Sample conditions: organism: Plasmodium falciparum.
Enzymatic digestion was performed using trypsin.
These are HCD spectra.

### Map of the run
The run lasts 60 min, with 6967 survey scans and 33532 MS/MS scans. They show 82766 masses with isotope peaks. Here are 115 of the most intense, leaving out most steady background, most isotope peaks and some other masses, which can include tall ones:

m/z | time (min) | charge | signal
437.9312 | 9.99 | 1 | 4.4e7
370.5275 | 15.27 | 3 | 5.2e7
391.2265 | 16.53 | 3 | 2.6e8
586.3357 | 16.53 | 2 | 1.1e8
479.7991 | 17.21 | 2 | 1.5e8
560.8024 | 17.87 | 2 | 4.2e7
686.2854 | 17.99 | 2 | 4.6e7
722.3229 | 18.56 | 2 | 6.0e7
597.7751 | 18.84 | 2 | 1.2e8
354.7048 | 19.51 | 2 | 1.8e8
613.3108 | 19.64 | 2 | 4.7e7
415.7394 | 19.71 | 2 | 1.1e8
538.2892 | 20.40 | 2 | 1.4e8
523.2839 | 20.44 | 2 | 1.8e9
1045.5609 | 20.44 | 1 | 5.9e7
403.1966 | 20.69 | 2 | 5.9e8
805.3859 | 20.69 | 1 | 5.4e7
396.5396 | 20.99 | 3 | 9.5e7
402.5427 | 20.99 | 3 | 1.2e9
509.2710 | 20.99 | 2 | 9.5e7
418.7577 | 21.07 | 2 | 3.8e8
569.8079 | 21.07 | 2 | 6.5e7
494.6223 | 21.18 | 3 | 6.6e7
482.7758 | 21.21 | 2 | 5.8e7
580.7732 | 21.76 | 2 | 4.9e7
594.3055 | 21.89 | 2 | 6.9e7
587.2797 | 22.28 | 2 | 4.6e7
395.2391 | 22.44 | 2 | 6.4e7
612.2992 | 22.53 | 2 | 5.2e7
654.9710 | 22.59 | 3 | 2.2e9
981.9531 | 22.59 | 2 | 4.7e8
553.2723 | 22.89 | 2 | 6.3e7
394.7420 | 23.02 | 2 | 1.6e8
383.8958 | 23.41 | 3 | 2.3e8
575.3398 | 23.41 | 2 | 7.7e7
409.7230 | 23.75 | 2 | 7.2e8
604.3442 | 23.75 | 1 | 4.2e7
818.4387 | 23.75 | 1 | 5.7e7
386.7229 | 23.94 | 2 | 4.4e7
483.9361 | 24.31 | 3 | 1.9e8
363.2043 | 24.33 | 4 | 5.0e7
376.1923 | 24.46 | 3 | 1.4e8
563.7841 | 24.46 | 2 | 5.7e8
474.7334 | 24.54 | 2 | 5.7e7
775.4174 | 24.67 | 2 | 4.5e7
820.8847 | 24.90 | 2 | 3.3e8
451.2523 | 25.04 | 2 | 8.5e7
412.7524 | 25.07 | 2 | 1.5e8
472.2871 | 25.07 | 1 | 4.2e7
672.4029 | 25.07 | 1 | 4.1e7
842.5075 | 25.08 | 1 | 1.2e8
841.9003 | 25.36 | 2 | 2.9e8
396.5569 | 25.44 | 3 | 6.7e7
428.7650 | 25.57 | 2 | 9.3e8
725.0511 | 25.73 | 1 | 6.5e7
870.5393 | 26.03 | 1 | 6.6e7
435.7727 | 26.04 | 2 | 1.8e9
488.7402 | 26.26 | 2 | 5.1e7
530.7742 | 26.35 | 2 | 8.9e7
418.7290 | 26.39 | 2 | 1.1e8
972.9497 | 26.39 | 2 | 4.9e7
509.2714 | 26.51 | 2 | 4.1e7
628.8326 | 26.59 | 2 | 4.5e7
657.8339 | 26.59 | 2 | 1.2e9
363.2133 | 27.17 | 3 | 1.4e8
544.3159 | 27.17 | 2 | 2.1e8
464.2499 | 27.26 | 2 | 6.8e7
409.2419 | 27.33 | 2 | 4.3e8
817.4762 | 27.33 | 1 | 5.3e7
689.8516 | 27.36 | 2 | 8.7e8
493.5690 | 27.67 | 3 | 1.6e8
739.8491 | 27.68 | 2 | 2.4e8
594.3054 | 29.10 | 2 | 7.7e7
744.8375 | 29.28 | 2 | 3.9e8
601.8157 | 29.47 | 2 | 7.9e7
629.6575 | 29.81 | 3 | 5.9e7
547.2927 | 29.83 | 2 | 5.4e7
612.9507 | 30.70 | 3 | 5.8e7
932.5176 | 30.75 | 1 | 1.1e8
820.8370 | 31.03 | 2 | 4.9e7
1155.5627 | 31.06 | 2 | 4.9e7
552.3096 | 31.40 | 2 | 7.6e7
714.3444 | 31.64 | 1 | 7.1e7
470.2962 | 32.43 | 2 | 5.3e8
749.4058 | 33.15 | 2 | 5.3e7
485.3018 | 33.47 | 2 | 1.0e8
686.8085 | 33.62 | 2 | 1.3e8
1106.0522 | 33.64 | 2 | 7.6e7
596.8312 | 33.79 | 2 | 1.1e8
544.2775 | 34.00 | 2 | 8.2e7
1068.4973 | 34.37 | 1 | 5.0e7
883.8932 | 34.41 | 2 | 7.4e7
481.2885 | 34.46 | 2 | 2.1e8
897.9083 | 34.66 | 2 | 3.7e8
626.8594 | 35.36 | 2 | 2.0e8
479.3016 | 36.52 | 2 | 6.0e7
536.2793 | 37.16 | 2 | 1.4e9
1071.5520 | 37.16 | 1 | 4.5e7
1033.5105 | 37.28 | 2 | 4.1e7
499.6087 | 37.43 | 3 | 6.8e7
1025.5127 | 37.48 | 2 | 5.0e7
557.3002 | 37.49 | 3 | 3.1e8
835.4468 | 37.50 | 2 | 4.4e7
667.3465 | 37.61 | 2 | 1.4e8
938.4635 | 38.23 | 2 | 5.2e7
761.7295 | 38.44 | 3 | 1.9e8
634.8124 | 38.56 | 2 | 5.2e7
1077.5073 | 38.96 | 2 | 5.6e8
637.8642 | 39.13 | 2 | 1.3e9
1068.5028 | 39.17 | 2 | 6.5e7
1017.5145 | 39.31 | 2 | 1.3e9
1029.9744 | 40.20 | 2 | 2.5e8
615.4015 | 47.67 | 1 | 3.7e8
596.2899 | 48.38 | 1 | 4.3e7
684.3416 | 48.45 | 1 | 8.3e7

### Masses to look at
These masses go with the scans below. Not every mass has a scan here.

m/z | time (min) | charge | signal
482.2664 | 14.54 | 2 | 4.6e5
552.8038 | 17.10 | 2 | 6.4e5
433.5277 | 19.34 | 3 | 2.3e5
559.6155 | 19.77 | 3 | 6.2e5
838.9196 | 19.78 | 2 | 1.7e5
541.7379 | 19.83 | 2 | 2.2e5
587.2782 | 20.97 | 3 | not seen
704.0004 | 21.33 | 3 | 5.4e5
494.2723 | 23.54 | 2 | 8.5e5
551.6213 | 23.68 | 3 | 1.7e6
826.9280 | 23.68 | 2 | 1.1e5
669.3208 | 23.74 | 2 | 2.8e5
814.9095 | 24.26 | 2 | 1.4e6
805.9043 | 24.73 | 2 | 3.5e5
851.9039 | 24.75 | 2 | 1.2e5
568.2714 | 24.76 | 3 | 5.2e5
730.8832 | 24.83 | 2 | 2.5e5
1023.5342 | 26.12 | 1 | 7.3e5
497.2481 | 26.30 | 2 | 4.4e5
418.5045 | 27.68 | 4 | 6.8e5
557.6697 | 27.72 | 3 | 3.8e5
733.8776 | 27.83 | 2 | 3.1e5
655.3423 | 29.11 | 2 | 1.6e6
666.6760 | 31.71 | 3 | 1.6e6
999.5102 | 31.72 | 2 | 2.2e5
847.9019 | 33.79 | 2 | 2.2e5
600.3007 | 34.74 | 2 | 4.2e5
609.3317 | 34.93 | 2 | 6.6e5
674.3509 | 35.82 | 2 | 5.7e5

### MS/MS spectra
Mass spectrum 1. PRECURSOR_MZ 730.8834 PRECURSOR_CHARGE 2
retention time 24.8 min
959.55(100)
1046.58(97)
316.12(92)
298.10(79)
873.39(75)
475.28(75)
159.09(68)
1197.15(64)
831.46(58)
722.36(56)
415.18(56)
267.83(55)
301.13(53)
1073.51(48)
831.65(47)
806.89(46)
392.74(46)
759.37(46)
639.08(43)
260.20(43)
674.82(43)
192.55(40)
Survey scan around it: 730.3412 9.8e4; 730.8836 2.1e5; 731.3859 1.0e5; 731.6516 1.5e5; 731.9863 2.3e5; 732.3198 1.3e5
Possible peptides:
1. [Acetyl]-ASDVSKENISQLK (near certain, 99%)
Labelled peaks:
mz,ion
959.55,y8
1046.58,y9
316.12,b3
298.10,b3-H2O
873.39,b8
475.28,y4
831.46,y7
722.36,p-NH3++
415.18,b4
1073.51,b10
260.20,y2

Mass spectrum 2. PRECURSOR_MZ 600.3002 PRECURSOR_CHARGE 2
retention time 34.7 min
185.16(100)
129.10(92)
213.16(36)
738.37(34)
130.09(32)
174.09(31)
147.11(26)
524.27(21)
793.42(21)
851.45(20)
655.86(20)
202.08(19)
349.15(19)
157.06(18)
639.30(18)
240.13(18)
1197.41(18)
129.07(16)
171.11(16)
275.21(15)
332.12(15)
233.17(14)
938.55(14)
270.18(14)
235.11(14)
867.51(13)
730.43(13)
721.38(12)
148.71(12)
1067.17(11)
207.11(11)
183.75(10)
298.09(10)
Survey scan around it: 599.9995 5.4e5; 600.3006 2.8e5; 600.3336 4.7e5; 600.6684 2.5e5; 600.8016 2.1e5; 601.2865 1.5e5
Possible peptides:
1. NSFLVDTFEK (near certain, 99%)
Labelled peaks:
mz,ion
129.10,y1-H2O
738.37,y6
130.09,y1-NH3
174.09,a2
147.11,y1
524.27,y4
851.45,y7
202.08,b2
349.15,b3
639.30,y5
332.12,b3-NH3

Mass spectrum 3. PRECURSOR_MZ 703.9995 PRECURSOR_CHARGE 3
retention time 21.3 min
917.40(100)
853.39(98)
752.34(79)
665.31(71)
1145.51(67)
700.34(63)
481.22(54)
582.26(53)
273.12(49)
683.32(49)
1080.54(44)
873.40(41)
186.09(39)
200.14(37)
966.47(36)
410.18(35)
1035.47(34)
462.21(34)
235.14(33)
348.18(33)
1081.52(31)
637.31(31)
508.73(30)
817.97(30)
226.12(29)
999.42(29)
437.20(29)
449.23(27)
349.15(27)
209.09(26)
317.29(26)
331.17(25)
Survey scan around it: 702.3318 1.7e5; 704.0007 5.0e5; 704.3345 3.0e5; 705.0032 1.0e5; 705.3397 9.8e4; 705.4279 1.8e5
Possible peptides:
1. NKSSVDDGNINLTDTSTSNK (very likely, 90%)
Labelled peaks:
mz,ion
917.40,b9
853.39,y8
752.34,y7
1080.54,y10
873.40,b17-NH3++
966.47,y9
348.18,y3
637.31,y6
226.12,b2-NH3
449.23,y4

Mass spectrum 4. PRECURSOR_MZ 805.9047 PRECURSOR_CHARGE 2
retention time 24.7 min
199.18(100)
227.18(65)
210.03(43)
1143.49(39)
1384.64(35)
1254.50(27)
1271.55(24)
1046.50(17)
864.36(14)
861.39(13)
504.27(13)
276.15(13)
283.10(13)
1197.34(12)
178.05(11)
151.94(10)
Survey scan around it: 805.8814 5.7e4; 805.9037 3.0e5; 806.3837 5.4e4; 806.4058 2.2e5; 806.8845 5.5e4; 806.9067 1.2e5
Possible peptides:
1. IIIQD[Dehydrated]GQENNLDEK (long shot, 35%)
2. none of these (likely, 65%)
Labelled peaks:
mz,ion
199.18,a2
227.18,b2
1143.49,y10
1384.64,y12
1271.55,y11
861.39,y7
504.27,y4
276.15,y2
283.10,internal QD[Dehydrated]G

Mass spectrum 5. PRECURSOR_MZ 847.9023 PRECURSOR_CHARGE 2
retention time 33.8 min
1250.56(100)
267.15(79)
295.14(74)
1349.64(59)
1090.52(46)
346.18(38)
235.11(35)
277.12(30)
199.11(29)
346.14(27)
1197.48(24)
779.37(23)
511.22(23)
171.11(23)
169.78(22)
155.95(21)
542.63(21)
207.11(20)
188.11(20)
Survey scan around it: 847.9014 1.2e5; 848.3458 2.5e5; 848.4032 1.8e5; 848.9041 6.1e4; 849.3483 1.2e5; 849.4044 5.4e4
Possible peptides:
1. TPFVC[Carbamidomethyl]GC[Carbamidomethyl]TNLGEALR (very likely, 90%)
Labelled peaks:
mz,ion
1250.56,y11
1349.64,y12
1090.52,y10
346.18,b3
199.11,b2
171.11,a2

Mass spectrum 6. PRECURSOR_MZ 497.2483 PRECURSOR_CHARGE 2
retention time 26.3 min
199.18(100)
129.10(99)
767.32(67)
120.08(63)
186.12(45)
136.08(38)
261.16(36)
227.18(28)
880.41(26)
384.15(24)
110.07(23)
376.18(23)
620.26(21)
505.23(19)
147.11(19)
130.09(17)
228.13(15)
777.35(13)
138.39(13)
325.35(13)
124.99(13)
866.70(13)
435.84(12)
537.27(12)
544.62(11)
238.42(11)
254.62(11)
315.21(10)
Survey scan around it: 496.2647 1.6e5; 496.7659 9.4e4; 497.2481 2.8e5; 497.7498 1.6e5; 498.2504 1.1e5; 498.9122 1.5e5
Possible peptides:
1. ILFDEDNK (near certain, 99%)
Labelled peaks:
mz,ion
199.18,a2
129.10,y1-H2O
767.32,y6
120.08,F immonium
261.16,y2
227.18,b2
880.41,y7
376.18,y3
620.26,y5
505.23,y4
147.11,y1
130.09,y1-NH3

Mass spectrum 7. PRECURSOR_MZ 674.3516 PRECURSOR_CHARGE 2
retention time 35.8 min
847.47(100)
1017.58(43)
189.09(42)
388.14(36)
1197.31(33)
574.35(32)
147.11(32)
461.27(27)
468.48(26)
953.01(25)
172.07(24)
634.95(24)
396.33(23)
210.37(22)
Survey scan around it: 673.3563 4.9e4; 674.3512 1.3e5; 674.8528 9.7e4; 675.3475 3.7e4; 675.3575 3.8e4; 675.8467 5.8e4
Possible peptides:
1. DTNGLC[Carbamidomethyl]LINSIK (near certain, 99%)
Labelled peaks:
mz,ion
847.47,y7
1017.58,y9
189.09,a2
388.14,b4
574.35,y5
147.11,y1
461.27,y4
172.07,internal NG

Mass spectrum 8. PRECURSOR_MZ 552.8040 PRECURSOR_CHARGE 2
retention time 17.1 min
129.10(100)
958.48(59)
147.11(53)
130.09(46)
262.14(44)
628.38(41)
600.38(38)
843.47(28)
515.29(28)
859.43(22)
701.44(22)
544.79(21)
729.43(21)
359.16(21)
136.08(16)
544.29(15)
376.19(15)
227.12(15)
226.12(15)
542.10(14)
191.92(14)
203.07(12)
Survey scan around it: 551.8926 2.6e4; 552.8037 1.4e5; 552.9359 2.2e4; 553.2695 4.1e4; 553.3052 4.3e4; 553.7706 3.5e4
Possible peptides:
1. SRGITITNDK (near certain, 99%)
Labelled peaks:
mz,ion
129.10,y1-H2O
958.48,b9
147.11,y1
130.09,y1-NH3
262.14,y2
628.38,b6
600.38,a6
843.47,b8
515.29,b5
729.43,b7
359.16,y3-NH3
544.29,p-NH3++
376.19,y3
227.12,b2-NH3

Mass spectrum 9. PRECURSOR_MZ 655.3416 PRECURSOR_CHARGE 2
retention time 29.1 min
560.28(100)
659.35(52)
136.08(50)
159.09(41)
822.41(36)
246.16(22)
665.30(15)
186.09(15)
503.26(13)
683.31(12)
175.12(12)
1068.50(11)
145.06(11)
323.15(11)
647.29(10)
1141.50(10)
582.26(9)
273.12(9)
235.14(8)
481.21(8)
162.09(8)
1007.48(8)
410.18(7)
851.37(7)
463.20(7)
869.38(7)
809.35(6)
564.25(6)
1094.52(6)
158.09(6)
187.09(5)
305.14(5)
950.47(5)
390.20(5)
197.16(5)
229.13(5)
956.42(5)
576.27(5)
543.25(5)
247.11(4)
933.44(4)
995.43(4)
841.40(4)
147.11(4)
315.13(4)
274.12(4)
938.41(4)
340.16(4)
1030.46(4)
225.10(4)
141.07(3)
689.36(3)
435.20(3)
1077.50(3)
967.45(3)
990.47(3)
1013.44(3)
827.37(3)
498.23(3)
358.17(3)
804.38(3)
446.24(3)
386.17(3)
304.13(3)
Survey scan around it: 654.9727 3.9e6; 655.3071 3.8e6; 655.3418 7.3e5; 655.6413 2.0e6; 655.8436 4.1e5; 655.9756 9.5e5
Possible peptides:
1. KITYDLWNEK (near certain, 99%)
Labelled peaks:
mz,ion
136.08,Y immonium
159.09,W immonium
1068.50,y8
390.20,y3
576.27,y4
147.11,y1
689.36,y5
967.45,y7
804.38,y6
Probably mixed in: NAHSATTWSGQYVGGAEAR [z=3] - y1 175.12, b2 186.09, y2 246.16, b3 323.15, b4 410.18, y4 446.24, b5 481.21, y5 503.26, y6 560.28, b6 582.26, y7 659.35, b7 683.31, y8 822.41, b8 869.38, y9 950.47, b9 956.42, y10 1007.48, b10 1013.44, y11 1094.52, b11 1141.50

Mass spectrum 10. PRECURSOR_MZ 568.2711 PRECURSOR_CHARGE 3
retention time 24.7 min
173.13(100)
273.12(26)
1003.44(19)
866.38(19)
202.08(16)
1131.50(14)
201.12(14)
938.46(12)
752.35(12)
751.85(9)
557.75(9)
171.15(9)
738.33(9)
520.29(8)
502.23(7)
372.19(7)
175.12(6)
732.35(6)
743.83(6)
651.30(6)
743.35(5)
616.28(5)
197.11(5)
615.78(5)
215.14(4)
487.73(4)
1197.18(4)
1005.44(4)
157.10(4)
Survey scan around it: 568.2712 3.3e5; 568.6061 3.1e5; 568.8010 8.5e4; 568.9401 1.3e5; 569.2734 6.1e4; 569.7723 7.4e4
Possible peptides:
1. TVSNAVQHQCDTIMR (near certain, 99%)
Labelled peaks:
mz,ion
173.13,a2
273.12,internal SNA
1003.44,y8
866.38,y7
202.08,internal SN
1131.50,y9
201.12,b2
752.35,y13++ 13C
751.85,y13++
557.75,y9-NH3++
738.33,y6
520.29,y4
502.23,y8++
372.19,internal VSNA
175.12,y1
651.30,y11++
616.28,y10++ 13C
615.78,y10++
215.14,internal TI

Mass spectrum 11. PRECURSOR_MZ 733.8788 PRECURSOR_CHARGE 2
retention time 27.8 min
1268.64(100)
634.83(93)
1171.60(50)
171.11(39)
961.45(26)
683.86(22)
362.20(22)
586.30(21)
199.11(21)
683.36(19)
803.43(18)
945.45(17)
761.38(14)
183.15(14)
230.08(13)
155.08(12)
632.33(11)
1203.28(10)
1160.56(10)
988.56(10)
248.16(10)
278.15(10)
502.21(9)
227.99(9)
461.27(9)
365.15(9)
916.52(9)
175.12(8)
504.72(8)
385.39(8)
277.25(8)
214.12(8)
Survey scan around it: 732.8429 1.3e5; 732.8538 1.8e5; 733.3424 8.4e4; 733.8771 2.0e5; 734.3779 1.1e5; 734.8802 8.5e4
Possible peptides:
1. TPPPLAEEEGLASR (near certain, 99%)
Labelled peaks:
mz,ion
1268.64,y12
634.83,y12++
1171.60,y11
171.11,a2
961.45,y9
683.86,y13++ 13C
586.30,y11++
199.11,b2
683.36,y13++
761.38,y7
632.33,y6
278.15,b3-H2O
175.12,y1

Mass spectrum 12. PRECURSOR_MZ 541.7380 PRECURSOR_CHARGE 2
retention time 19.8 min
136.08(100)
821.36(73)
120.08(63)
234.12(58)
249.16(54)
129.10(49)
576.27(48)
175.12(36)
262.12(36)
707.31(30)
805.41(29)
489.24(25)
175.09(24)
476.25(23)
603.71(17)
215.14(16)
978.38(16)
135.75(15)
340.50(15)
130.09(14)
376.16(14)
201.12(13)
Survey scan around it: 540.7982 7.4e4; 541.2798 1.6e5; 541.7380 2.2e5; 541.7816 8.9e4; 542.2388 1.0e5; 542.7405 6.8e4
Possible peptides:
1. NFNMSANER (near certain, 99%)
Labelled peaks:
mz,ion
821.36,y7
120.08,F immonium
234.12,a2
576.27,y5
175.12,y1
262.12,b2
707.31,y6
489.24,y4
376.16,b3

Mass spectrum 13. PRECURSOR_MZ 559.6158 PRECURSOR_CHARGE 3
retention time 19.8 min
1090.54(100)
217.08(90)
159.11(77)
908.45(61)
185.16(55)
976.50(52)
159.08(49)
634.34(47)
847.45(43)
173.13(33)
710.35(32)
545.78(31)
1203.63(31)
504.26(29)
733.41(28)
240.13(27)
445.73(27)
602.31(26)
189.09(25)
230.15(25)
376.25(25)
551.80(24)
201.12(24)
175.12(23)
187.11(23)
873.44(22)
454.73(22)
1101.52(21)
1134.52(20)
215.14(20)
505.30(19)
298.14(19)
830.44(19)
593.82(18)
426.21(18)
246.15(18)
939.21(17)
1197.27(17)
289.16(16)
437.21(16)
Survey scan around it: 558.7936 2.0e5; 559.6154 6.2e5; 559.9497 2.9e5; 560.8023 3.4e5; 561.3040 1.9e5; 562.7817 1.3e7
Possible peptides:
1. ASVSEINENVEETKK (near certain, 99%)
Labelled peaks:
mz,ion
1090.54,y9
217.08,internal SE
159.11,internal SV-CO
976.50,y8
159.08,b2
634.34,y5
847.45,y7
710.35,y12++
545.78,y9++
1203.63,y10
733.41,y6
240.13,b3-H2O
602.31,y10++
189.09,internal SE-CO
230.15,a3
376.25,y3
187.11,internal SV
505.30,y4
830.44,y7-NH3

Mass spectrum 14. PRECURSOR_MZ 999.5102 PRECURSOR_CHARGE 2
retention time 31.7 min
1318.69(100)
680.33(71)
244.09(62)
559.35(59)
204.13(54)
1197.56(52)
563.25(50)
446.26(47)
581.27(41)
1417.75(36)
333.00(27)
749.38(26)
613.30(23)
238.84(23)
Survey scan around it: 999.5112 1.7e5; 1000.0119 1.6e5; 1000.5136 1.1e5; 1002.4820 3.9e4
Possible peptides:
1. NEISHVSTGGGASLELLEGK (very likely, 90%)
Labelled peaks:
mz,ion
1318.69,y14
680.33,b6
244.09,b2
559.35,y5
204.13,y2
1197.56,b13
563.25,b5-H2O
446.26,y4
581.27,b5
1417.75,y15

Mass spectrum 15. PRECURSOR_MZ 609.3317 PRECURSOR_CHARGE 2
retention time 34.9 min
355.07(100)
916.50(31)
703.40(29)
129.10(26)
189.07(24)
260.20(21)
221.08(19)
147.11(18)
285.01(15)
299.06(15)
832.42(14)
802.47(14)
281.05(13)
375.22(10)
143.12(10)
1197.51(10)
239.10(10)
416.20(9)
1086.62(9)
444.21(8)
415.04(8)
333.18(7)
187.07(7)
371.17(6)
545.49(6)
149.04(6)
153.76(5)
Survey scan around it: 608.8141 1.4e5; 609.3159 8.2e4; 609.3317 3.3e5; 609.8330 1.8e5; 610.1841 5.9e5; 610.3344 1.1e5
Possible peptides:
1. MGINVNTLDLK (near certain, 99%)
Labelled peaks:
mz,ion
916.50,y8
703.40,y6
129.10,y1-H2O
189.07,b2
260.20,y2
147.11,y1
802.47,y7
375.22,y3
416.20,b4
1086.62,y10
444.21,internal NTLD

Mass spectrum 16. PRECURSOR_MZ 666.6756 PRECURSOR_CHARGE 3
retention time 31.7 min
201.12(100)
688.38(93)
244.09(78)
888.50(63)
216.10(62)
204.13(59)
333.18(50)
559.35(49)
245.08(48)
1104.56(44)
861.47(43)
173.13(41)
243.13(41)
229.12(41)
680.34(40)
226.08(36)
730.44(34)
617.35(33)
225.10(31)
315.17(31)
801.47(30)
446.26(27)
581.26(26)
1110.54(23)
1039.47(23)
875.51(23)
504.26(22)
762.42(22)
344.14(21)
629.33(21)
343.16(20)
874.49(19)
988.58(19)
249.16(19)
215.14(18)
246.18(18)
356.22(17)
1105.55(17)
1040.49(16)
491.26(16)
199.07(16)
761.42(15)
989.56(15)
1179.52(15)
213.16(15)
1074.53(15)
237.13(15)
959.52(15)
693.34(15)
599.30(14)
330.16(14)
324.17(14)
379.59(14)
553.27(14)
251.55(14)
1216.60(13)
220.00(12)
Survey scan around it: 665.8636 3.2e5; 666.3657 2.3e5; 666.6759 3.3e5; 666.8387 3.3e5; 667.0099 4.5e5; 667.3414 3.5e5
The same neutral mass as scan 14, at another charge and at about the same time. The peaks in common include that scan's b2, b5, b6, y2, y4 and y5.
Possible peptides:
1. NEISHVSTGGGASLELLEGK (near certain, 99%)
Labelled peaks:
mz,ion
201.12,internal IS
688.38,y6
244.09,b2
888.50,y8
216.10,a2
204.13,y2
333.18,y3
559.35,y5
173.13,internal IS-CO
243.13,internal EI
680.34,b6
226.08,b2-H2O
225.10,internal SH
315.17,y3-H2O
801.47,y7
446.26,y4
581.26,b5
1110.54,b12
1039.47,b11
215.14,internal EI-CO
356.22,internal LEL
1179.52,b13-H2O
237.13,internal HV
959.52,y9
330.16,internal EIS
324.17,internal SHV
553.27,a5
Probably mixed in: VENEMLLEEVK [z=2] - b2 229.12, y2 246.18, y4 504.26, y5 617.35, y6 730.44, y7 861.47, y9 1104.56

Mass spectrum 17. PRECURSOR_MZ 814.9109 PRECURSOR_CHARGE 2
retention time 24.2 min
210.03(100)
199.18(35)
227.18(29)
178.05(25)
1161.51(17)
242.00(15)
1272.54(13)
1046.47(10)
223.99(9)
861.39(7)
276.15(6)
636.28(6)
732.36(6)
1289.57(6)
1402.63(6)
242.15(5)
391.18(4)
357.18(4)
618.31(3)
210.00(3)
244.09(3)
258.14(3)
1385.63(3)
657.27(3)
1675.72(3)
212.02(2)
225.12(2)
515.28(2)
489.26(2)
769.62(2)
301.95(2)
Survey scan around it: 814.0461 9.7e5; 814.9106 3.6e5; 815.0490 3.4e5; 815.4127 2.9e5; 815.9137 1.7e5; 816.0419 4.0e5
Possible peptides:
1. IIIQDGQENNLDEK (near certain, 99%)
Labelled peaks:
mz,ion
199.18,a2
227.18,b2
1161.51,y10
1272.54,y11-NH3
1046.47,y9
861.39,y7
276.15,y2
636.28,y11-H2O++
732.36,y6
1289.57,y11
1402.63,y12
242.15,internal IQ
391.18,y3
357.18,internal IQD
618.31,y5
244.09,internal QD
258.14,y2-H2O
1385.63,y12-NH3

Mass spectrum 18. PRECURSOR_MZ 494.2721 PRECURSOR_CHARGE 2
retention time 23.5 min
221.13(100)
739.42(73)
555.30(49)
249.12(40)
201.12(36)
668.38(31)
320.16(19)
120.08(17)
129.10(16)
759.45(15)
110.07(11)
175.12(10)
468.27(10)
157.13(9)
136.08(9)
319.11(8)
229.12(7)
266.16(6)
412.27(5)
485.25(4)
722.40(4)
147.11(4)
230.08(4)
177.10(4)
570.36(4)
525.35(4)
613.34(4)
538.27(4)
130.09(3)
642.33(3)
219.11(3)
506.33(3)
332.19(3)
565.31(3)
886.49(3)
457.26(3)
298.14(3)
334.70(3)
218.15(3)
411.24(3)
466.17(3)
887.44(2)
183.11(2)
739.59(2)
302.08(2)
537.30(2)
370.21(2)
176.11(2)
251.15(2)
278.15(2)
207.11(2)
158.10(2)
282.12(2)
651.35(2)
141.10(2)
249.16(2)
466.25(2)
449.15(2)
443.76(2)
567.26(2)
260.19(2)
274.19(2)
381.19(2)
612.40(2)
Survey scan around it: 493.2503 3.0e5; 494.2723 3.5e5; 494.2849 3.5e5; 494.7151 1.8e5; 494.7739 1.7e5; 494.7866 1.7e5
Possible peptides:
1. TFAISGHVR (near certain, 99%)
Labelled peaks:
mz,ion
221.13,a2
739.42,y7
555.30,y5
249.12,b2
201.12,internal IS
668.38,y6
320.16,b3
120.08,F immonium
110.07,H immonium
175.12,y1
468.27,y4
722.40,y7-NH3
538.27,y5-NH3
219.11,internal FA
332.19,internal FAI
886.49,y8
334.70,y6++
411.24,y3
183.11,internal IS-H2O
370.21,y7++
278.15,y5++
282.12,internal SGH
651.35,y6-NH3
274.19,y2
381.19,internal SGHV

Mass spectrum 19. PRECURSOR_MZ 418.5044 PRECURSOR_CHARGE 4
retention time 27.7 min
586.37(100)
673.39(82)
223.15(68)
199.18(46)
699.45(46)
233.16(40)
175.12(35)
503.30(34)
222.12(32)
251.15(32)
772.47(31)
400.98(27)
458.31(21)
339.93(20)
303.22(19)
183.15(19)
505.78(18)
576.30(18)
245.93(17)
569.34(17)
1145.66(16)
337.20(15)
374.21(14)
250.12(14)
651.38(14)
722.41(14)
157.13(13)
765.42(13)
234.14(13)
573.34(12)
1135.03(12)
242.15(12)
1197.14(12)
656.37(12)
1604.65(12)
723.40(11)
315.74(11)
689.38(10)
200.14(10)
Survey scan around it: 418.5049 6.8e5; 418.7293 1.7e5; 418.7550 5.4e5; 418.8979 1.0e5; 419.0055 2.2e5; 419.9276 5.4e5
Possible peptides:
1. IINGKPLYVGLAEKR (very likely, 90%)
Labelled peaks:
mz,ion
673.39,y6
199.18,a2
175.12,y1
503.30,y4
772.47,y7
303.22,y2
1145.66,y10
337.20,y6++
374.21,internal PLY
573.34,y10++
242.15,internal GLA
656.37,y6-NH3

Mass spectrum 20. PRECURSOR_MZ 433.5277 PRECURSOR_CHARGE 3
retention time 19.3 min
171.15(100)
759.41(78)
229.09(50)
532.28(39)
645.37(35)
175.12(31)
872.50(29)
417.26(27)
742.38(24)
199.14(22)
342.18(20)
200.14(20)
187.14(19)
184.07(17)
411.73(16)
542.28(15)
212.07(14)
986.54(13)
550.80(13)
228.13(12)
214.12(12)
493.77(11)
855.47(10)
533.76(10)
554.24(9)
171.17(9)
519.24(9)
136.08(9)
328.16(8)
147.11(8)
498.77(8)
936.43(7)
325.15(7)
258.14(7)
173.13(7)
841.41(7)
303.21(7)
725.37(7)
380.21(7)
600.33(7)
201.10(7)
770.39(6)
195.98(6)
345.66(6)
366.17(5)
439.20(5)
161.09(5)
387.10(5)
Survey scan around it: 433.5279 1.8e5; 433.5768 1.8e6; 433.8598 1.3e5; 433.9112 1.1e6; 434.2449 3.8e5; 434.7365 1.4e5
Possible peptides: unknown
Several fragments fit a peptide of similar m/z: VVNNLNIDNKR [z=3] - y1 175.12, b2 199.14, y3 417.26, y4 532.28, y5 645.37, y6 759.41, y7 872.50, y8 986.54

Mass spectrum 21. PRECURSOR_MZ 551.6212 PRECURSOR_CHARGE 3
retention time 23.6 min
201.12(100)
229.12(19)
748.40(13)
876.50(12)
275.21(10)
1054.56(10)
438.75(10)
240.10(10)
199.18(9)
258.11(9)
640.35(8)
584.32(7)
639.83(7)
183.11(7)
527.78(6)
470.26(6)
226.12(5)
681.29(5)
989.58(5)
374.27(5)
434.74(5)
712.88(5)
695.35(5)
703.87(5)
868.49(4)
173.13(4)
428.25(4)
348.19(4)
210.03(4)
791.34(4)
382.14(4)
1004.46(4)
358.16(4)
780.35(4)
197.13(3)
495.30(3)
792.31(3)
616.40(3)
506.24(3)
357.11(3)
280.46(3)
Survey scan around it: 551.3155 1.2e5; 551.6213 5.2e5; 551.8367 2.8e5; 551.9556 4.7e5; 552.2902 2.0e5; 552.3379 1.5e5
Possible peptides:
1. DLEQIDAHDEIVKK (near certain, 99%)
Labelled peaks:
mz,ion
201.12,a2
229.12,b2
275.21,y2
1054.56,y9
240.10,internal EQ-H2O
258.11,internal EQ
584.32,y10++
639.83,y11-NH3++
527.78,y9++
470.26,y8++
374.27,y3
434.74,y7++
712.88,y12++
703.87,y12-H2O++
868.49,y7
358.16,b3
616.40,y5

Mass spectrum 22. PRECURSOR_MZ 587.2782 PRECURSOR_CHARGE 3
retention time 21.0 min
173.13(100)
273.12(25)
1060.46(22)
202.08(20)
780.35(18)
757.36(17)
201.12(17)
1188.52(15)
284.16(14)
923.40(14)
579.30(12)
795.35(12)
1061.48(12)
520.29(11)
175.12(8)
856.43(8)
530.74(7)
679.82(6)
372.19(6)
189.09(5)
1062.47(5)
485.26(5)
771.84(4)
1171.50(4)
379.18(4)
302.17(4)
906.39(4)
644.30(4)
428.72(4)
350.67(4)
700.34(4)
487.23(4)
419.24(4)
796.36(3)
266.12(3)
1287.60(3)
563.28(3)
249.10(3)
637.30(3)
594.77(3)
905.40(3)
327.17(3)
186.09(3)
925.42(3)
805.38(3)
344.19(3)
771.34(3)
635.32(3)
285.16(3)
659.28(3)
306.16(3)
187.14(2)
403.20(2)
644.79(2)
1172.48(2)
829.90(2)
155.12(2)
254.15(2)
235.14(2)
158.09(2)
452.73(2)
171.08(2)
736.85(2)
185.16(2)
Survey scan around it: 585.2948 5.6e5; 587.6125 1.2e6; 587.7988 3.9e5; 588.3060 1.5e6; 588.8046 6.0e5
Against scan 10, this peptide measures about 57.02 Da heavier. Shared peaks include scan 10's b2, y1 and y4. Shifted by that mass, divided by the ion's charge: scan 10's y6 to 795.35, y7 to 923.40, y8 to 1060.46, y8++ to 530.74, y9 to 1188.52.
Possible peptides:
1. TVSNAVQHQC[Carbamidomethyl]DTIMR (near certain, 99%)
Labelled peaks:
mz,ion
173.13,a2
273.12,internal SNA
1060.46,y8
202.08,internal SN
780.35,y13++
201.12,b2
1188.52,y9
923.40,y7
795.35,y6
520.29,y4
175.12,y1
530.74,y8++
679.82,y11++
372.19,internal VSNA
771.84,y13-NH3++
1171.50,y9-NH3
906.39,y7-NH3
644.30,y10++
419.24,y3
266.12,internal QH
1287.60,y10
594.77,y9++
905.40,y7-H2O
186.09,internal NA
771.34,y13-H2O++
635.32,y5
285.16,internal NAV
306.16,y2
829.90,y14++
158.09,y1-NH3
736.85,y12++

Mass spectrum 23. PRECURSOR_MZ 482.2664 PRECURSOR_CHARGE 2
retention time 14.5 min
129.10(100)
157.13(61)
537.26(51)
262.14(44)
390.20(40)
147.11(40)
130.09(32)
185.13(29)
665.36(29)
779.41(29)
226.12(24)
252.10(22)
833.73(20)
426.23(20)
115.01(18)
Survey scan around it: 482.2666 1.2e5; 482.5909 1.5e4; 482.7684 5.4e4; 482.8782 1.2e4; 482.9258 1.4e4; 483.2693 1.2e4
Possible peptides:
1. LANKFQDK (near certain, 99%)
Labelled peaks:
mz,ion
129.10,y1-H2O
157.13,a2
537.26,y4
262.14,y2
390.20,y3
147.11,y1
130.09,y1-NH3
185.13,b2
665.36,y5
779.41,y6

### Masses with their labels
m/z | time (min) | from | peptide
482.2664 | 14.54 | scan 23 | LANKFQDK
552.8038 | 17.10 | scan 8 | SRGITITNDK
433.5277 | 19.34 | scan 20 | unknown
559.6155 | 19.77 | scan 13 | ASVSEINENVEETKK
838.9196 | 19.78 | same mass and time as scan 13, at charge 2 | ASVSEINENVEETKK
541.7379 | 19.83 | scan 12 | NFNMSANER
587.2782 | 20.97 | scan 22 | TVSNAVQHQC[Carbamidomethyl]DTIMR
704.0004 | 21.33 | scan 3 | NKSSVDDGNINLTDTSTSNK
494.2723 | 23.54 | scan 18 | TFAISGHVR
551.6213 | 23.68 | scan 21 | DLEQIDAHDEIVKK
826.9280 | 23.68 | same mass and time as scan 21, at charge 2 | DLEQIDAHDEIVKK
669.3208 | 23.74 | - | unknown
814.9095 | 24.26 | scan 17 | IIIQDGQENNLDEK
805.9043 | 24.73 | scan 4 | IIIQD[Dehydrated]GQENNLDEK (only a guess)
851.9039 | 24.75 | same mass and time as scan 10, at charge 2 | TVSNAVQHQCDTIMR
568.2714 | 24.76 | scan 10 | TVSNAVQHQCDTIMR
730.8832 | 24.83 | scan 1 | [Acetyl]-ASDVSKENISQLK
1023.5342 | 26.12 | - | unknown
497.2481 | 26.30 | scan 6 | ILFDEDNK
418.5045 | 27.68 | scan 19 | IINGKPLYVGLAEKR
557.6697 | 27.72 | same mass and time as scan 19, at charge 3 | IINGKPLYVGLAEKR
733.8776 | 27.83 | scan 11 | TPPPLAEEEGLASR
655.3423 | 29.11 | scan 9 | KITYDLWNEK
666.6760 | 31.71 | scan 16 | NEISHVSTGGGASLELLEGK
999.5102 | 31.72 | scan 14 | NEISHVSTGGGASLELLEGK
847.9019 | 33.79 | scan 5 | TPFVC[Carbamidomethyl]GC[Carbamidomethyl]TNLGEALR
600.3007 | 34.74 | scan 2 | NSFLVDTFEK
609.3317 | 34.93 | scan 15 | MGINVNTLDLK
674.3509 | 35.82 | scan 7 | DTNGLC[Carbamidomethyl]LINSIK